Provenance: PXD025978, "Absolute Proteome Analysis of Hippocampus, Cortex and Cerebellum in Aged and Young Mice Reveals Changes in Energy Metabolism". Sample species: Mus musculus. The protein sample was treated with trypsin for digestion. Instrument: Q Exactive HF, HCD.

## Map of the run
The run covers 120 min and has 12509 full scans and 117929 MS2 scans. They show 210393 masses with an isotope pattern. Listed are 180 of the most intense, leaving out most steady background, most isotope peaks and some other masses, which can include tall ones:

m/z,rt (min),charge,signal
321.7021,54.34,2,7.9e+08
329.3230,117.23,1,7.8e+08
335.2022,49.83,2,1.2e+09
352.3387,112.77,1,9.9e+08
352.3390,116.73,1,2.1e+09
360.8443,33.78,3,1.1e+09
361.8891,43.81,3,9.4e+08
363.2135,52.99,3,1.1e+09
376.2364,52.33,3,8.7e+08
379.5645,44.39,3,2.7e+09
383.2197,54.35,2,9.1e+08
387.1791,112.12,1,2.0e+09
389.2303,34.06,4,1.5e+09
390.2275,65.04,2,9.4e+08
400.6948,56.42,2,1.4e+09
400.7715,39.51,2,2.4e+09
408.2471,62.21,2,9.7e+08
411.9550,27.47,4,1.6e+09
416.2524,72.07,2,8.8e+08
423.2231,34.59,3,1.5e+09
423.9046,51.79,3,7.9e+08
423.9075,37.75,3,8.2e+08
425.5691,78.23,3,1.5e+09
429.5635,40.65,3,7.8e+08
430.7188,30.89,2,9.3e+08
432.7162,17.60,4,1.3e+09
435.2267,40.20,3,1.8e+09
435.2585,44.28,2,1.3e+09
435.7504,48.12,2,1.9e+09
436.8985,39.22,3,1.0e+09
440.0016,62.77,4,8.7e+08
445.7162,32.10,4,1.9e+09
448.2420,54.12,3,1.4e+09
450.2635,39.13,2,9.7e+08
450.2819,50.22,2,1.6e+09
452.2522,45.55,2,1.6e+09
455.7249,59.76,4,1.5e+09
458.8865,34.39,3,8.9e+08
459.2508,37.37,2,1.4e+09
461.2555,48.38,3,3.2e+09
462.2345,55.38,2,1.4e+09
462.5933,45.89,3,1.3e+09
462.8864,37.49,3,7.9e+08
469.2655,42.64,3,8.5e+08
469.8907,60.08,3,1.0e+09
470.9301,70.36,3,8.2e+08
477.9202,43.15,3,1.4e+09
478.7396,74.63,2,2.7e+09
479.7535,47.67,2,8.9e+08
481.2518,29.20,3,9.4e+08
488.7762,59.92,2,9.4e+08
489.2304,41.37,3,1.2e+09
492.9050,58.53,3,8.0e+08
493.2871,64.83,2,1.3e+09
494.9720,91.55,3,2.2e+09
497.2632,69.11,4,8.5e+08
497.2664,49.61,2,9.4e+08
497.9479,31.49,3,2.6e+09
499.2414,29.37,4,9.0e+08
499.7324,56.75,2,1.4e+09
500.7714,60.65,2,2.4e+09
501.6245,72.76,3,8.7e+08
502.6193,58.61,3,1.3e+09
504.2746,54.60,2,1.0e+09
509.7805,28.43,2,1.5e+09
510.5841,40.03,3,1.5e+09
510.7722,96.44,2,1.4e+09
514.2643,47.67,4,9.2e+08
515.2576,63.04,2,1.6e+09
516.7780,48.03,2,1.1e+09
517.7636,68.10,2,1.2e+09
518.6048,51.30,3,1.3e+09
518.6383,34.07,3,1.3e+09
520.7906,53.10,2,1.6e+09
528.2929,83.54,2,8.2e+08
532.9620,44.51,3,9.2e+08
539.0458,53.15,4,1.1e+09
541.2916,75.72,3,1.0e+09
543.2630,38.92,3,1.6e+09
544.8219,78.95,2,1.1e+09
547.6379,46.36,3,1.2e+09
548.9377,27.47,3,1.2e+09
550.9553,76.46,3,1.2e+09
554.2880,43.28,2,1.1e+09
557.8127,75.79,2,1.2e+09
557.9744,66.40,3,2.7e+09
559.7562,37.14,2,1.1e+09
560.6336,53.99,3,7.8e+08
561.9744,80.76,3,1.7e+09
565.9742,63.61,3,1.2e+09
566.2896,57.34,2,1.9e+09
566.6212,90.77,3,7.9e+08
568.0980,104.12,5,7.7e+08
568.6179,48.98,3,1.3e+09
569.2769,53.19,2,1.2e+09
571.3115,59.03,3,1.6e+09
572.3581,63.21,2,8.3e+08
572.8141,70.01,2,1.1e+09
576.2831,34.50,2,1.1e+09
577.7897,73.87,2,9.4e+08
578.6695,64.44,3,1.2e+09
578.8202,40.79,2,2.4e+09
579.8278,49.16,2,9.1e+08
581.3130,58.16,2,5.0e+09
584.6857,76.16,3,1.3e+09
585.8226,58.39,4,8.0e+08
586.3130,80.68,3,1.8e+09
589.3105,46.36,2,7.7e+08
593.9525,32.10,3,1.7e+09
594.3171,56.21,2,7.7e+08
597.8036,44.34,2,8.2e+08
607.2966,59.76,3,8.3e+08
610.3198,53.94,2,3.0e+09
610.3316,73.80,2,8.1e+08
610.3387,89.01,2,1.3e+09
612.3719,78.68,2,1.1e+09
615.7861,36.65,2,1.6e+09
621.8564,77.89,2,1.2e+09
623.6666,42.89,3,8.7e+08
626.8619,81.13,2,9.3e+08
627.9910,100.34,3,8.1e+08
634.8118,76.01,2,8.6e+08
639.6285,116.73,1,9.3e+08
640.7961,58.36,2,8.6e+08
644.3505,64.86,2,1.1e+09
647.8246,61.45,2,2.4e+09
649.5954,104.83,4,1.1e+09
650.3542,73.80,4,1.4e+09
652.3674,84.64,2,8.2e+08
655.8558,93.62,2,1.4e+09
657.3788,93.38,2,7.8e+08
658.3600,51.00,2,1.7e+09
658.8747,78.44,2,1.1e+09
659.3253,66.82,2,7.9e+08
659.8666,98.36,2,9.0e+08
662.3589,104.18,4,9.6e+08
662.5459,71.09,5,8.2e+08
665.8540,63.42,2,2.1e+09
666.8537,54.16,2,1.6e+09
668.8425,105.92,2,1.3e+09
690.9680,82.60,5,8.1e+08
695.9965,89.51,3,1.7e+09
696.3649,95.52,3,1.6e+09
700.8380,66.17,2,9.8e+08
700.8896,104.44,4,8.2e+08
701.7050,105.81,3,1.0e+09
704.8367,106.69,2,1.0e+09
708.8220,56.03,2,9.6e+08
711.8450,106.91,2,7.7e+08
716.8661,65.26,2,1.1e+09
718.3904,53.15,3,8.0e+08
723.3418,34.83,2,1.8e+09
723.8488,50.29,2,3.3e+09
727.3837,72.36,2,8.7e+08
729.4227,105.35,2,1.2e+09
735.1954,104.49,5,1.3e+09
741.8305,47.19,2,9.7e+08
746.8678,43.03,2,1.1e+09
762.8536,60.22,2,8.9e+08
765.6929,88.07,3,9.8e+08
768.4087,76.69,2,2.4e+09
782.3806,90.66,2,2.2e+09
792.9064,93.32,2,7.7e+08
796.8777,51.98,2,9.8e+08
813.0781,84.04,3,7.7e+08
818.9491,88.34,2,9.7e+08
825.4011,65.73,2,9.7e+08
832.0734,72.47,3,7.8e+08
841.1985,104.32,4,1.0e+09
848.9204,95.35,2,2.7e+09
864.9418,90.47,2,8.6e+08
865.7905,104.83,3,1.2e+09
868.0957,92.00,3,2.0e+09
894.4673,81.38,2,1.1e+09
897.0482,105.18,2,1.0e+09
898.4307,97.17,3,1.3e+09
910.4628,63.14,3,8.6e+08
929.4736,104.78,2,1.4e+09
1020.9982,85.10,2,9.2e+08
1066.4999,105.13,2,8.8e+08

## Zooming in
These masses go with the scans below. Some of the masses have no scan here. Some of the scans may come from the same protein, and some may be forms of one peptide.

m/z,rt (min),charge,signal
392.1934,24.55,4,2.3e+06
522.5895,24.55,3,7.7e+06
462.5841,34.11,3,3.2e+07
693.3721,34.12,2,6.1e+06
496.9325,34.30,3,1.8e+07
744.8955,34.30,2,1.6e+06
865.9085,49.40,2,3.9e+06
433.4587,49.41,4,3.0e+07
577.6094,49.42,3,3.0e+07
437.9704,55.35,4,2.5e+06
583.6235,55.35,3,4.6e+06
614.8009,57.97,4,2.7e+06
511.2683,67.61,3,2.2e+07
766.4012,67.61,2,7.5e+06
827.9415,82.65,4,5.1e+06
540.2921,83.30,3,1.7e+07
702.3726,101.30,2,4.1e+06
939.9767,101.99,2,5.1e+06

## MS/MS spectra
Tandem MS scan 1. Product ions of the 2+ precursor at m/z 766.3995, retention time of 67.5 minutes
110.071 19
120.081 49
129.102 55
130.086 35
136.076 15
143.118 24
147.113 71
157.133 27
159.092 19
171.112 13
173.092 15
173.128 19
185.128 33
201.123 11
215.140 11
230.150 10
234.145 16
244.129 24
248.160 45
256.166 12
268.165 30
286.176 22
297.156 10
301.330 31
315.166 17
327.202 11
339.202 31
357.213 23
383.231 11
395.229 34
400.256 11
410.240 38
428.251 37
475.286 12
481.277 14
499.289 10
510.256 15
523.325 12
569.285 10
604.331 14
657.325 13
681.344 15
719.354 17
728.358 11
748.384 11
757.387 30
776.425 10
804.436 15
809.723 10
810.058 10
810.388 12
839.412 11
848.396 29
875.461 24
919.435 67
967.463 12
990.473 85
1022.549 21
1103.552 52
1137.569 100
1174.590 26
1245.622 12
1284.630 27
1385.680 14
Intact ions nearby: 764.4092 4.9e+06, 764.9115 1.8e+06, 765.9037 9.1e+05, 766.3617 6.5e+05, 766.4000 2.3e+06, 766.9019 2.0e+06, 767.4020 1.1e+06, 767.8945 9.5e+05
Top hit: AVSYRQVAFDFTK - confident, 99%
From: Phosphatidylinositol-binding clathrin assembly protein (Picalm, Q7M6Y3)
Peak annotations:
147.113  y1+
248.160  y2+
395.229  y3+
510.256  y4+
657.325  y5+
728.358  y6+
681.344  y11++
171.112  b2+
804.436  b7+
875.461  b8+
1022.549  b9+
1137.569  b10+
569.285  b10++
1284.630  b11+
1385.680  b12+
129.102  y1-H2O+
130.086  y1-NH3+
143.118  a2+
230.150  a3+
757.387  p-H2O++
120.081  imm. F
136.076  imm. Y

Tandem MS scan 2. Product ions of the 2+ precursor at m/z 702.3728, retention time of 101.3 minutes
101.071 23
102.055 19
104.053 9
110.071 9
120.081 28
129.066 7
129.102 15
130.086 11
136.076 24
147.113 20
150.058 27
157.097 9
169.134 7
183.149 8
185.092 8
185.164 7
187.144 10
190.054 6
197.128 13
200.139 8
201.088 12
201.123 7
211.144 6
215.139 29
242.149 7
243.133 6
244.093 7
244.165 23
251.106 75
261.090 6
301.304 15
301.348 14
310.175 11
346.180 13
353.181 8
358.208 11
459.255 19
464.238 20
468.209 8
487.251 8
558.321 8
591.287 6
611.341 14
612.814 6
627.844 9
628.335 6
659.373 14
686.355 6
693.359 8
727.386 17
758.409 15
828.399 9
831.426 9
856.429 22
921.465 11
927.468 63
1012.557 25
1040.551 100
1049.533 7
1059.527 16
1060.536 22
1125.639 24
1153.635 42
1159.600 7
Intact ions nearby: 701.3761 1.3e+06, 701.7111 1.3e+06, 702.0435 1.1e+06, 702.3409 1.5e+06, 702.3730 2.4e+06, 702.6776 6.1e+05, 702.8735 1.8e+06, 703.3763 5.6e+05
Top hit: VIRGWDEALLTM - confident, 99%
From: Peptidyl-prolyl cis-trans isomerase FKBP3 (Fkbp3, Q62446)
Peak annotations:
150.058  y1+
251.106  y2+
727.386  b6+
856.429  b7+
927.468  b8+
464.238  b8++
1040.551  b9+
1153.635  b10+
627.844  b11++
346.180  y3-H2O+
185.164  a2+
1012.557  a9+
1125.639  a10+
693.359  p-H2O++
187.144  internal LT-CO
197.128  internal LT-H2O
201.088  internal EA
215.139  internal LT
102.055  imm. E
104.053  imm. M

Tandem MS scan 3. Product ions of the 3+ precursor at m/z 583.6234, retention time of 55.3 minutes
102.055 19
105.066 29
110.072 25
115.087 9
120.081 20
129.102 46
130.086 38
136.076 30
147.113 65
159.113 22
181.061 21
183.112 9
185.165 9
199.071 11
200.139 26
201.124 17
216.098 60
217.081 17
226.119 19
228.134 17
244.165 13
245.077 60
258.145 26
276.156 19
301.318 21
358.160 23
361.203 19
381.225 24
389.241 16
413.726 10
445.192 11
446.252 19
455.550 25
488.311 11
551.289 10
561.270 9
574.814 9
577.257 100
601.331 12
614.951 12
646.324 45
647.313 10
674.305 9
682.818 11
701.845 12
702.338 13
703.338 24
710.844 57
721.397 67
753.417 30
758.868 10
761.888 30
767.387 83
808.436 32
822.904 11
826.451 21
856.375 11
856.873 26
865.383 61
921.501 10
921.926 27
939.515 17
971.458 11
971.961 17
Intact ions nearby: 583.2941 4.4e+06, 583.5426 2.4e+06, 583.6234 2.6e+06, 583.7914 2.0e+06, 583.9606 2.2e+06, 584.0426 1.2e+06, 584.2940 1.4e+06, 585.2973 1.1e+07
Top hit: SQLEGLEESVRDRCK - probable, 90%
From: Plexin-B2 (Plxnb2, B2RXS4)
Peak annotations:
147.113  y1+
561.270  y9++
646.324  y11++
710.844  y12++
767.387  y13++
216.098  b2+
129.102  y1-H2O+
130.086  y1-NH3+
701.845  y12-H2O++
702.338  y12-NH3++
758.868  y13-NH3++
822.904  y14-NH3++
199.071  b2-NH3+
445.192  internal EESV
102.055  imm. E

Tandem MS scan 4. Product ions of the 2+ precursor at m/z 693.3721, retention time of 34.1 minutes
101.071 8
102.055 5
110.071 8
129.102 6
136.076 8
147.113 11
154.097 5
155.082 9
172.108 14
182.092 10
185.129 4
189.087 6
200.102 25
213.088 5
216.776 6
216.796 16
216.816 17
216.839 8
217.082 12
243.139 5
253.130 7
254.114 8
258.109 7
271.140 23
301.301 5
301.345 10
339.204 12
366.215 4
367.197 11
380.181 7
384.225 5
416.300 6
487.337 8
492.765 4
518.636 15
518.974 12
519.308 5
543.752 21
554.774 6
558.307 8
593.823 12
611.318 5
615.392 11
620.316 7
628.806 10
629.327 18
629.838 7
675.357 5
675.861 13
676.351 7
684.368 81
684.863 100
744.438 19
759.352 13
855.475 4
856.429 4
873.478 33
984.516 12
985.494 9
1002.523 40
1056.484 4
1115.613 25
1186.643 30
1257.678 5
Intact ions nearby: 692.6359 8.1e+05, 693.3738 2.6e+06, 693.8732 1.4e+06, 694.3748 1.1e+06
Top hit: QAALEEEQARLK - confident, 99%
From: Phosphatidylinositol-binding clathrin assembly protein (Picalm, Q7M6Y3)
Peak annotations:
147.113  y1+
416.300  y3+
487.337  y4+
615.392  y5+
744.438  y6+
873.478  y7+
1002.523  y8+
1115.613  y9+
558.307  y9++
1186.643  y10+
593.823  y10++
1257.678  y11+
200.102  b2+
271.140  b3+
384.225  b4+
620.316  b11++
129.102  y1-H2O+
855.475  y7-H2O+
984.516  y8-H2O+
985.494  y8-NH3+
492.765  y8-H2O++
182.092  b2-H2O+
253.130  b3-H2O+
254.114  b3-NH3+
366.215  b4-H2O+
367.197  b4-NH3+
554.774  b10-H2O++
611.318  b11-H2O++
101.071  a1+
172.108  a2+
684.368  p-H2O++
684.863  p-NH3++
185.129  internal AL
258.109  internal EQ
102.055  imm. E

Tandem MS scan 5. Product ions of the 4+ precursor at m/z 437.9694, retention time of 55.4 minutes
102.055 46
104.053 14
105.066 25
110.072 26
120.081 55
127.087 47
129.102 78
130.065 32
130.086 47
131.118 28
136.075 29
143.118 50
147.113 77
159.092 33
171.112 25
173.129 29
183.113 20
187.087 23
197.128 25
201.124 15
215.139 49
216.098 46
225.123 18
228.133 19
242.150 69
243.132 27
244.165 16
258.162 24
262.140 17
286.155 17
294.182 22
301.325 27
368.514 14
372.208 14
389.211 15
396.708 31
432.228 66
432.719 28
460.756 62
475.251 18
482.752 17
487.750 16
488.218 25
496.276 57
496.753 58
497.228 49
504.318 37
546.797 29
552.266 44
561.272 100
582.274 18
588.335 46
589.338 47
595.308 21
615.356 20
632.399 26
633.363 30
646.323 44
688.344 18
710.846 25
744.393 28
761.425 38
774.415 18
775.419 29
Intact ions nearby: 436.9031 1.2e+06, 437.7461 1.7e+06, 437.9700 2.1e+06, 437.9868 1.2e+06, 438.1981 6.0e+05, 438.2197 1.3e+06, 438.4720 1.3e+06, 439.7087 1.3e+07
The same neutral mass as scan 3, at another charge and at about the same time. Recurring here: scan 3's b2+, y1+, y9++, y11++ and y12++.
Top hit: SQLEGLEESVRDRCK - confident, 99%
From: Plexin-B2 (Plxnb2, B2RXS4)
Peak annotations:
147.113  y1+
432.228  y7++
496.753  y8++
561.272  y9++
646.323  y11++
710.846  y12++
216.098  b2+
129.102  y1-H2O+
130.086  y1-NH3+
487.750  y8-H2O++
552.266  y9-H2O++
102.055  imm. E

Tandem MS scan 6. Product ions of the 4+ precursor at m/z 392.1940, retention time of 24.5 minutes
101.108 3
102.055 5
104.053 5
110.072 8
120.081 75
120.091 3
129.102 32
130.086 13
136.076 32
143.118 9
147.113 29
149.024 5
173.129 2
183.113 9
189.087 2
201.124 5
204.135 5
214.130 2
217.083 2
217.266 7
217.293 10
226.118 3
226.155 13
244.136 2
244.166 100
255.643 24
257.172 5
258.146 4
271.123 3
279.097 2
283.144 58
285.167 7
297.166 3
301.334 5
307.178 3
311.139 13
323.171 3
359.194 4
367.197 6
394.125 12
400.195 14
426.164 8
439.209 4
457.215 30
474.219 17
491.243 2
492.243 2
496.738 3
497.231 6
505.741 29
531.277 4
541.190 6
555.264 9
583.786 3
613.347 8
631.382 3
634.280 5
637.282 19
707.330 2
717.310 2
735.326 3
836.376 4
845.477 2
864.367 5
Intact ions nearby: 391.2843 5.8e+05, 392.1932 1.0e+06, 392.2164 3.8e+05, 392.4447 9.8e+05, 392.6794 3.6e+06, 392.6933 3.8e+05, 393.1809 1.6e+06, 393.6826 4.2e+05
Top hit: RGADGVMRTMNTEK - confident, 99%
From: Phosphatidylinositol-binding clathrin assembly protein (Picalm, Q7M6Y3)
Peak annotations:
147.113  y1+
491.243  y4+
505.741  y8++
583.786  y10++
214.130  b2+
285.167  b3+
400.195  b4+
457.215  b5+
129.102  y1-H2O+
130.086  y1-NH3+
258.146  y2-H2O+
359.194  y3-H2O+
474.219  y4-NH3+
496.738  y8-H2O++
497.231  y8-NH3++
439.209  b5-H2O+
257.172  a3+
101.108  imm. K
102.055  imm. E
104.053  imm. M

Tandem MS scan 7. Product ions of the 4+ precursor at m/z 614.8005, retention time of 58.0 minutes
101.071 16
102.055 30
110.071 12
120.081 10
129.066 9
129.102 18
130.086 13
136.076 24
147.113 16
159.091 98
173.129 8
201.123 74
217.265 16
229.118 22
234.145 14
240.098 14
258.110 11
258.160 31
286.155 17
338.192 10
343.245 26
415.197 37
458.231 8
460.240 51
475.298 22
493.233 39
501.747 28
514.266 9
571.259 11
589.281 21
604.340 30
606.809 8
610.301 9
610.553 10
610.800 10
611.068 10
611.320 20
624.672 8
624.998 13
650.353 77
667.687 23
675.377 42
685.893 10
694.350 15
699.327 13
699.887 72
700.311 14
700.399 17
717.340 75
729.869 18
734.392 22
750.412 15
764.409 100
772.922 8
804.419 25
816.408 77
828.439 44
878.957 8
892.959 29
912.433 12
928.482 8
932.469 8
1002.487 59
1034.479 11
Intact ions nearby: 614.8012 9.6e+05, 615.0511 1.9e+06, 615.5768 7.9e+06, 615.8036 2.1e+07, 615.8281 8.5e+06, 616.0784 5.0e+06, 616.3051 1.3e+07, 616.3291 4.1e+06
Top hit: LLDRAEGREAFEAYSDHTTFK - possible, 60%
From: Plexin-B2 (Plxnb2, B2RXS4), if the peptide is right
Peak annotations:
147.113  y1+
694.350  b12++
729.869  b13++
912.433  b16++
129.102  y1-H2O+
130.086  y1-NH3+
700.311  y12-NH3++
610.301  p-H2O++++
610.553  p-NH3++++
102.055  imm. E
110.071  imm. H
120.081  imm. F
136.076  imm. Y
610.800  p-NH3++++ iso1

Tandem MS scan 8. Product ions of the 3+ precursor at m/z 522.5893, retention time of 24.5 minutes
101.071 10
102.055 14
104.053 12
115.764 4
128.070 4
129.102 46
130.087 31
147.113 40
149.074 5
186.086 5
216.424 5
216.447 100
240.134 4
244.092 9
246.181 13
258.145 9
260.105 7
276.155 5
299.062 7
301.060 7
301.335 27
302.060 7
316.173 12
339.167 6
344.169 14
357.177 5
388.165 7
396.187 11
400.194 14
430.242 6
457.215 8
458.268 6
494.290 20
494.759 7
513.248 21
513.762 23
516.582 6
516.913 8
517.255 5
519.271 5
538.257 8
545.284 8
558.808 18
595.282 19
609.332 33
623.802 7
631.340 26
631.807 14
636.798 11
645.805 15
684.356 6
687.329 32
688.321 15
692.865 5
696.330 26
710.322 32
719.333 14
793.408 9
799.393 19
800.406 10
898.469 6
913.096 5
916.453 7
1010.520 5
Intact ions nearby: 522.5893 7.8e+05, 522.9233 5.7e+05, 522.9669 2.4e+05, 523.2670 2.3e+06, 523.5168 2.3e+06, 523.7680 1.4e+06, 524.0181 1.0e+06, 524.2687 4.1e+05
The same neutral mass as scan 6, in a different charge state and at about the same time. The peaks in common include scan 6's b4+, b5+ and y1+.
Top hit: RGADGVMRTMNTEK - confident, 99%
From: Phosphatidylinositol-binding clathrin assembly protein (Picalm, Q7M6Y3)
Peak annotations:
147.113  y1+
276.155  y2+
400.194  b4+
457.215  b5+
687.329  b7+
344.169  b7++
538.257  b10++
595.282  b11++
645.805  b12++
710.322  b13++
129.102  y1-H2O+
130.087  y1-NH3+
258.145  y2-H2O+
696.330  y13-H2O++
636.798  b12-H2O++
516.582  p-H2O+++
516.913  p-NH3+++
244.092  internal GAD
102.055  imm. E
104.053  imm. M

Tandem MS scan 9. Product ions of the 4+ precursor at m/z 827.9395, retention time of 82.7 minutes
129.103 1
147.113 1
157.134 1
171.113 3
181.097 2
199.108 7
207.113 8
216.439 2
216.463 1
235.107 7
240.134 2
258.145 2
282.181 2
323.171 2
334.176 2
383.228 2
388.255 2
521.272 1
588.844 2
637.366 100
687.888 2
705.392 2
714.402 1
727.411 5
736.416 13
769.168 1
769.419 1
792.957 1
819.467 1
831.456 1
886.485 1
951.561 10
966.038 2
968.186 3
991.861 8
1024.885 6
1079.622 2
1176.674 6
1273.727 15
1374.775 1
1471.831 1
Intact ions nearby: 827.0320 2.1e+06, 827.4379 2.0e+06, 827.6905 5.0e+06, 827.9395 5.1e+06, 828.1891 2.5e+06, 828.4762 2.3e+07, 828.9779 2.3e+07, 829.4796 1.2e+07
Top hit: SFVASN[+0.9840]DERVATVGLVTSTRPDGERVLFVGK via the M+1 peak - possible, 40% / SFVASNDERVATVGLVTSTRPDGERVLFVGK via the M+2 peak - unlikely, 20%
The 1 Da shift has two readings: isotope or deamidation.
From: Plexin-B2 (Plxnb2, B2RXS4), if the peptide is right
Peak annotations (best match):
147.113  y1+
282.181  y5++
831.456  y15++
966.038  y18++
235.107  b2+
334.176  b3+
129.103  y1-H2O+
207.113  a2+

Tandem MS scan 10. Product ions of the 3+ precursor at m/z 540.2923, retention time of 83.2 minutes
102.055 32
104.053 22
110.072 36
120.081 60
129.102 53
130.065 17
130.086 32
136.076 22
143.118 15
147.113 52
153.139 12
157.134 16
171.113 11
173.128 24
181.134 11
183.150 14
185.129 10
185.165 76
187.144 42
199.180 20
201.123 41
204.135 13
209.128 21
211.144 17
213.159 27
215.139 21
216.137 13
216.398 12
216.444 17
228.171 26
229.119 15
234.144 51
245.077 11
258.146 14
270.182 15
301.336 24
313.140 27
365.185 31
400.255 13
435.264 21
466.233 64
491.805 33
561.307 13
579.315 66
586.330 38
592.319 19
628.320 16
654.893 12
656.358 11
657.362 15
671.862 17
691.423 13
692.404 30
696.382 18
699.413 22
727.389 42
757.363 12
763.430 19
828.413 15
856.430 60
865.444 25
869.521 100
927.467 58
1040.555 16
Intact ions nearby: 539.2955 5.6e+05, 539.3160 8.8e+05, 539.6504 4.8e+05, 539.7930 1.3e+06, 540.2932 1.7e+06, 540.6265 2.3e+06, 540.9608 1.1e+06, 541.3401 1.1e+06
Compared with scan 2, this peptide measures about 215.12 Da heavier. Recurring here: that scan's b6+, b7+, b8+ and b9+. Shifted by that mass: scan 2's y1+ to 365.185 (y3+ here), y2+ to 466.233 (y4+ here).
Top hit: VIRGWDEALLTMSK - confident, 99%
From: Peptidyl-prolyl cis-trans isomerase FKBP3 (Fkbp3, Q62446)
Peak annotations:
147.113  y1+
234.144  y2+
365.185  y3+
466.233  y4+
579.315  y5+
692.404  y6+
763.430  y7+
213.159  b2+
727.389  b6+
856.430  b7+
927.467  b8+
1040.555  b9+
129.102  y1-H2O+
130.086  y1-NH3+
216.137  y2-H2O+
561.307  y5-H2O+
185.165  a2+
102.055  imm. E
104.053  imm. M

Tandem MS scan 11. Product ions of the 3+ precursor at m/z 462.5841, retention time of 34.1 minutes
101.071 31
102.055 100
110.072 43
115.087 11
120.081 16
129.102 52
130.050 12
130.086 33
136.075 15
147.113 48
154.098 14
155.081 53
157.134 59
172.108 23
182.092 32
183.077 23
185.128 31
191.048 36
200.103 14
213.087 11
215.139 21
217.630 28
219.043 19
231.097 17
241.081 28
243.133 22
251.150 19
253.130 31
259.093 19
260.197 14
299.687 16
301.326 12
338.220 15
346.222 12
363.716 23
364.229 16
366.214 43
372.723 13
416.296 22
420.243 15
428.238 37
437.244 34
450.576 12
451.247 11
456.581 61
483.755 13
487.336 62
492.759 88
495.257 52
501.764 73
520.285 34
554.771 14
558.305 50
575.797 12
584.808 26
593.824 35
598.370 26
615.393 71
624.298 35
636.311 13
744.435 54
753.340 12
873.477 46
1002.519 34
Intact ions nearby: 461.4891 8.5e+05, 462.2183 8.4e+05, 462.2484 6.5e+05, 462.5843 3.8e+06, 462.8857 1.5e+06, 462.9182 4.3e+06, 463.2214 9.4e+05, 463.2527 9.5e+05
The same neutral mass as scan 4, in a different charge state and at about the same time. Recurring here: that scan's y3+, y4+, y5+, y6+, y7+, y8+, y9++ and y10++.
Top hit: QAALEEEQARLK - confident, 99%
From: Phosphatidylinositol-binding clathrin assembly protein (Picalm, Q7M6Y3)
Peak annotations:
147.113  y1+
260.197  y2+
416.296  y3+
487.336  y4+
615.393  y5+
744.435  y6+
372.723  y6++
873.477  y7+
437.244  y7++
1002.519  y8+
501.764  y8++
558.305  y9++
593.824  y10++
200.103  b2+
129.102  y1-H2O+
130.086  y1-NH3+
598.370  y5-NH3+
299.687  y5-NH3++
363.716  y6-H2O++
428.238  y7-H2O++
492.759  y8-H2O++
182.092  b2-H2O+
183.077  b2-NH3+
253.130  b3-H2O+
366.214  b4-H2O+
495.257  b5-H2O+
624.298  b6-H2O+
753.340  b7-H2O+
554.771  b10-H2O++
101.071  a1+
172.108  a2+
456.581  p-H2O+++
157.134  internal AL-CO
185.128  internal AL
215.139  internal LE-CO
231.097  internal EE-CO
241.081  internal EE-H2O
243.133  internal LE
259.093  internal EE
102.055  imm. E

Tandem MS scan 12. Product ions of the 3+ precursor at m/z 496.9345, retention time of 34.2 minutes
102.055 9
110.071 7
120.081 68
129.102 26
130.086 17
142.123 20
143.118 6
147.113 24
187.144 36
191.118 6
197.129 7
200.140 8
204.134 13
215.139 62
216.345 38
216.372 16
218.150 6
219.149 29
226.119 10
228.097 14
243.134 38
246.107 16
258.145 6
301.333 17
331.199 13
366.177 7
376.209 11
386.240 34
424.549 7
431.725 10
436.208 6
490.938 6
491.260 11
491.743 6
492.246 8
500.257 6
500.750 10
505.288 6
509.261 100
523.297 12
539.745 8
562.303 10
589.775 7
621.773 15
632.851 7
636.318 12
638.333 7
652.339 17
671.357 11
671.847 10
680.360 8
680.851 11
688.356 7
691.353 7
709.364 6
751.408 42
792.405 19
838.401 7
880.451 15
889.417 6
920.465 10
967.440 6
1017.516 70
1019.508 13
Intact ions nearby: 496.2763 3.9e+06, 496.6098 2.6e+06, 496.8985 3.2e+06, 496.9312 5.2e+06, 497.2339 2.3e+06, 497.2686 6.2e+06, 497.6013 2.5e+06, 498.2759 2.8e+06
Top hit: ITSGIPQTERMQK - confident, 99%
From: SAP domain-containing ribonucleoprotein (Sarnp, Q9D1J3)
Peak annotations:
147.113  y1+
691.353  y5+
792.405  y6+
920.465  y7+
1017.516  y8+
509.261  y8++
688.356  y12++
215.139  b2+
671.847  b12++
129.102  y1-H2O+
130.086  y1-NH3+
258.145  y2-NH3+
500.257  y8-H2O++
500.750  y8-NH3++
197.129  b2-H2O+
680.360  b7-NH3+
187.144  a2+
491.260  p-NH3+++
228.097  internal TSG-H2O
246.107  internal TSG
102.055  imm. E

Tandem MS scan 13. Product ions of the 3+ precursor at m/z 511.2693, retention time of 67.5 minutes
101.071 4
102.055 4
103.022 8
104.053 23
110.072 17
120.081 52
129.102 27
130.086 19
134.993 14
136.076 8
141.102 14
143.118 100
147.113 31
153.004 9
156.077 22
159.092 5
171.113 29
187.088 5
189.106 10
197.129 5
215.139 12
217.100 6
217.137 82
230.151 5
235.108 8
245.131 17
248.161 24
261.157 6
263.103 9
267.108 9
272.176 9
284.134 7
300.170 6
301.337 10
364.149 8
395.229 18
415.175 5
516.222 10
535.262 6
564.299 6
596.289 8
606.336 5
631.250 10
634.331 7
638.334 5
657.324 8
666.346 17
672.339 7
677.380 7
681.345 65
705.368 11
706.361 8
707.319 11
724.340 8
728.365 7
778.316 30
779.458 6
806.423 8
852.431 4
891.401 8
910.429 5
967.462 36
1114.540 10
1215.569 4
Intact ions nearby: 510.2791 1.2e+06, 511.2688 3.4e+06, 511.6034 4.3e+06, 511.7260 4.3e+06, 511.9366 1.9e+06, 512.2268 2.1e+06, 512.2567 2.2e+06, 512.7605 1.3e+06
Same neutral mass as scan 1, in a different charge state and at about the same time. Shared peaks include that scan's b2+, y1+, y2+, y3+, y5+, y6+ and y11++.
Top hit: AVSYRQVAFDFTK - confident, 99%
From: Phosphatidylinositol-binding clathrin assembly protein (Picalm, Q7M6Y3)
Peak annotations:
147.113  y1+
248.161  y2+
395.229  y3+
657.324  y5+
728.365  y6+
681.345  y11++
171.113  b2+
705.368  b6+
129.102  y1-H2O+
130.086  y1-NH3+
672.339  y11-H2O++
143.118  a2+
230.151  a3+
364.149  internal DFT
535.262  internal SYRQ
101.071  imm. Q
120.081  imm. F
136.076  imm. Y

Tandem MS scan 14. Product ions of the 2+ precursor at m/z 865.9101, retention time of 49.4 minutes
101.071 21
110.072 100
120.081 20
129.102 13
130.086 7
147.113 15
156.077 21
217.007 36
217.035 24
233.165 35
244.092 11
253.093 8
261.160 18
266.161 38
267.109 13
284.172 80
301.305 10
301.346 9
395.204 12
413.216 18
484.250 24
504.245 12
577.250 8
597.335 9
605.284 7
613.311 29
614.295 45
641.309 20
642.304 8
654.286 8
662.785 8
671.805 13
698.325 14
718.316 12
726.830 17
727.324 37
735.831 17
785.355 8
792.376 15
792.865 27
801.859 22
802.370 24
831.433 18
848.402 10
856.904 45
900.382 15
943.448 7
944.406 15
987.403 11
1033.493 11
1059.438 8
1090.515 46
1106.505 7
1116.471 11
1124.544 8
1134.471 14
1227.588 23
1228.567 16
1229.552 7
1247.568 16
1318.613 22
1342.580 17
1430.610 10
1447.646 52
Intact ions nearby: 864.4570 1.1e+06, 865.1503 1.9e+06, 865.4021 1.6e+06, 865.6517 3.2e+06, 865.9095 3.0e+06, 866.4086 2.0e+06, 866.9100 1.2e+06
Top hit: FLQDHGSDSFLAEHK - confident, 99%
From: Peptidyl-prolyl cis-trans isomerase FKBP3 (Fkbp3, Q62446)
Peak annotations:
147.113  y1+
284.172  y2+
413.216  y3+
484.250  y4+
597.335  y5+
831.433  y7+
1033.493  y9+
1090.515  y10+
1227.588  y11+
614.295  y11++
671.805  y12++
735.831  y13++
792.376  y14++
261.160  b2+
504.245  b4+
641.309  b5+
698.325  b6+
785.355  b7+
900.382  b8+
987.403  b9+
1134.471  b10+
1247.568  b11+
1318.613  b12+
1447.646  b13+
792.865  b14++
129.102  y1-H2O+
130.086  y1-NH3+
266.161  y2-H2O+
395.204  y3-H2O+
605.284  y11-H2O++
726.830  y13-H2O++
727.324  y13-NH3++
1116.471  b10-H2O+
1229.552  b11-H2O+
1430.610  b13-NH3+
233.165  a2+
613.311  a5+
856.904  p-H2O++
244.092  internal QD
253.093  internal DH
267.109  internal EH
101.071  imm. Q
110.072  imm. H
120.081  imm. F

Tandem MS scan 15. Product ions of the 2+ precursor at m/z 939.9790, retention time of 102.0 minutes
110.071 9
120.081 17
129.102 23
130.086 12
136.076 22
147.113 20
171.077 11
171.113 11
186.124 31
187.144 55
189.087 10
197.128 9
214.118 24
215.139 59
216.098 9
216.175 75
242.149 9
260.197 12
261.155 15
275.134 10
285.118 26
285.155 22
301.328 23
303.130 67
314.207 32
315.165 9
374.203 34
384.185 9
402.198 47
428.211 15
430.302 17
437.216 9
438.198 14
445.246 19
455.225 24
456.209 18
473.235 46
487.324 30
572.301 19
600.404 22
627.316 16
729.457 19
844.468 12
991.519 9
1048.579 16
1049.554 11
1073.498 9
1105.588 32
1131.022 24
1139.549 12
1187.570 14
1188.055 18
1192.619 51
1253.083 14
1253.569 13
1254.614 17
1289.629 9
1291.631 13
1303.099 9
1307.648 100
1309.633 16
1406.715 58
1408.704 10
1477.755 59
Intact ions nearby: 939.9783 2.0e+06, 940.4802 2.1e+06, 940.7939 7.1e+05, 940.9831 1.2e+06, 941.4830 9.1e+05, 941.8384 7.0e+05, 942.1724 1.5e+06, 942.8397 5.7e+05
Top hit: STNVAVDSGGFDELGGLLK - confident, 99%
From: Phosphatidylinositol-binding clathrin assembly protein (Picalm, Q7M6Y3)
Peak annotations:
147.113  y1+
260.197  y2+
430.302  y4+
487.324  y5+
600.404  y6+
1105.588  y11+
1192.619  y12+
1307.648  y13+
1406.715  y14+
1477.755  y15+
189.087  b2+
303.130  b3+
402.198  b4+
473.235  b5+
572.301  b6+
129.102  y1-H2O+
130.086  y1-NH3+
1289.629  y13-H2O+
171.077  b2-H2O+
285.118  b3-H2O+
384.185  b4-H2O+
455.225  b5-H2O+
456.209  b5-NH3+
275.134  a3+
374.203  a4+
171.113  internal VA
186.124  internal NV-CO
214.118  internal NV
216.098  internal TN
285.155  internal NVA
315.165  internal TNV
120.081  imm. F

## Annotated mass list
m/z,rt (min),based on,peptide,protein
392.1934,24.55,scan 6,RGADGVMRTMNTEK,Picalm
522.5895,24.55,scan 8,RGADGVMRTMNTEK,Picalm
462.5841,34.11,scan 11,QAALEEEQARLK,Picalm
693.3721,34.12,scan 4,QAALEEEQARLK,Picalm
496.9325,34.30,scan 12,ITSGIPQTERMQK,Sarnp
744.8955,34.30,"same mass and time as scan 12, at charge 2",ITSGIPQTERMQK,Sarnp
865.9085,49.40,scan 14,FLQDHGSDSFLAEHK,Fkbp3
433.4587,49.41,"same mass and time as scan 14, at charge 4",FLQDHGSDSFLAEHK,Fkbp3
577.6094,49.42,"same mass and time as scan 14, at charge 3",FLQDHGSDSFLAEHK,Fkbp3
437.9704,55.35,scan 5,SQLEGLEESVRDRCK,Plxnb2
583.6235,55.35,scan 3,SQLEGLEESVRDRCK,Plxnb2
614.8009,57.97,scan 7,LLDRAEGREAFEAYSDHTTFK (uncertain),"Plxnb2, if the peptide is right"
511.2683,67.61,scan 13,AVSYRQVAFDFTK,Picalm
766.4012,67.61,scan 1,AVSYRQVAFDFTK,Picalm
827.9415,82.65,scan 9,SFVASN[+0.9840]DERVATVGLVTSTRPDGERVLFVGK via the M+1 peak (only a guess),"Plxnb2, if the peptide is right"
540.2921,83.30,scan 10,VIRGWDEALLTMSK,Fkbp3
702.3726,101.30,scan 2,VIRGWDEALLTM,Fkbp3
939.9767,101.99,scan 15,STNVAVDSGGFDELGGLLK,Picalm

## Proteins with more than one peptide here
- Scans 1, 4, 6, 8, 11, 13 and 15: 4 peptides of Phosphatidylinositol-binding clathrin assembly protein (Picalm, Q7M6Y3). These scans cover residues 135-147, 150-163, 325-336 and 497-515 of its 660 residues.
- Scans 2, 10 and 14: 3 peptides of Peptidyl-prolyl cis-trans isomerase FKBP3 (Fkbp3, Q62446). These scans cover residues 28-42 and 171-184 of its 224 residues.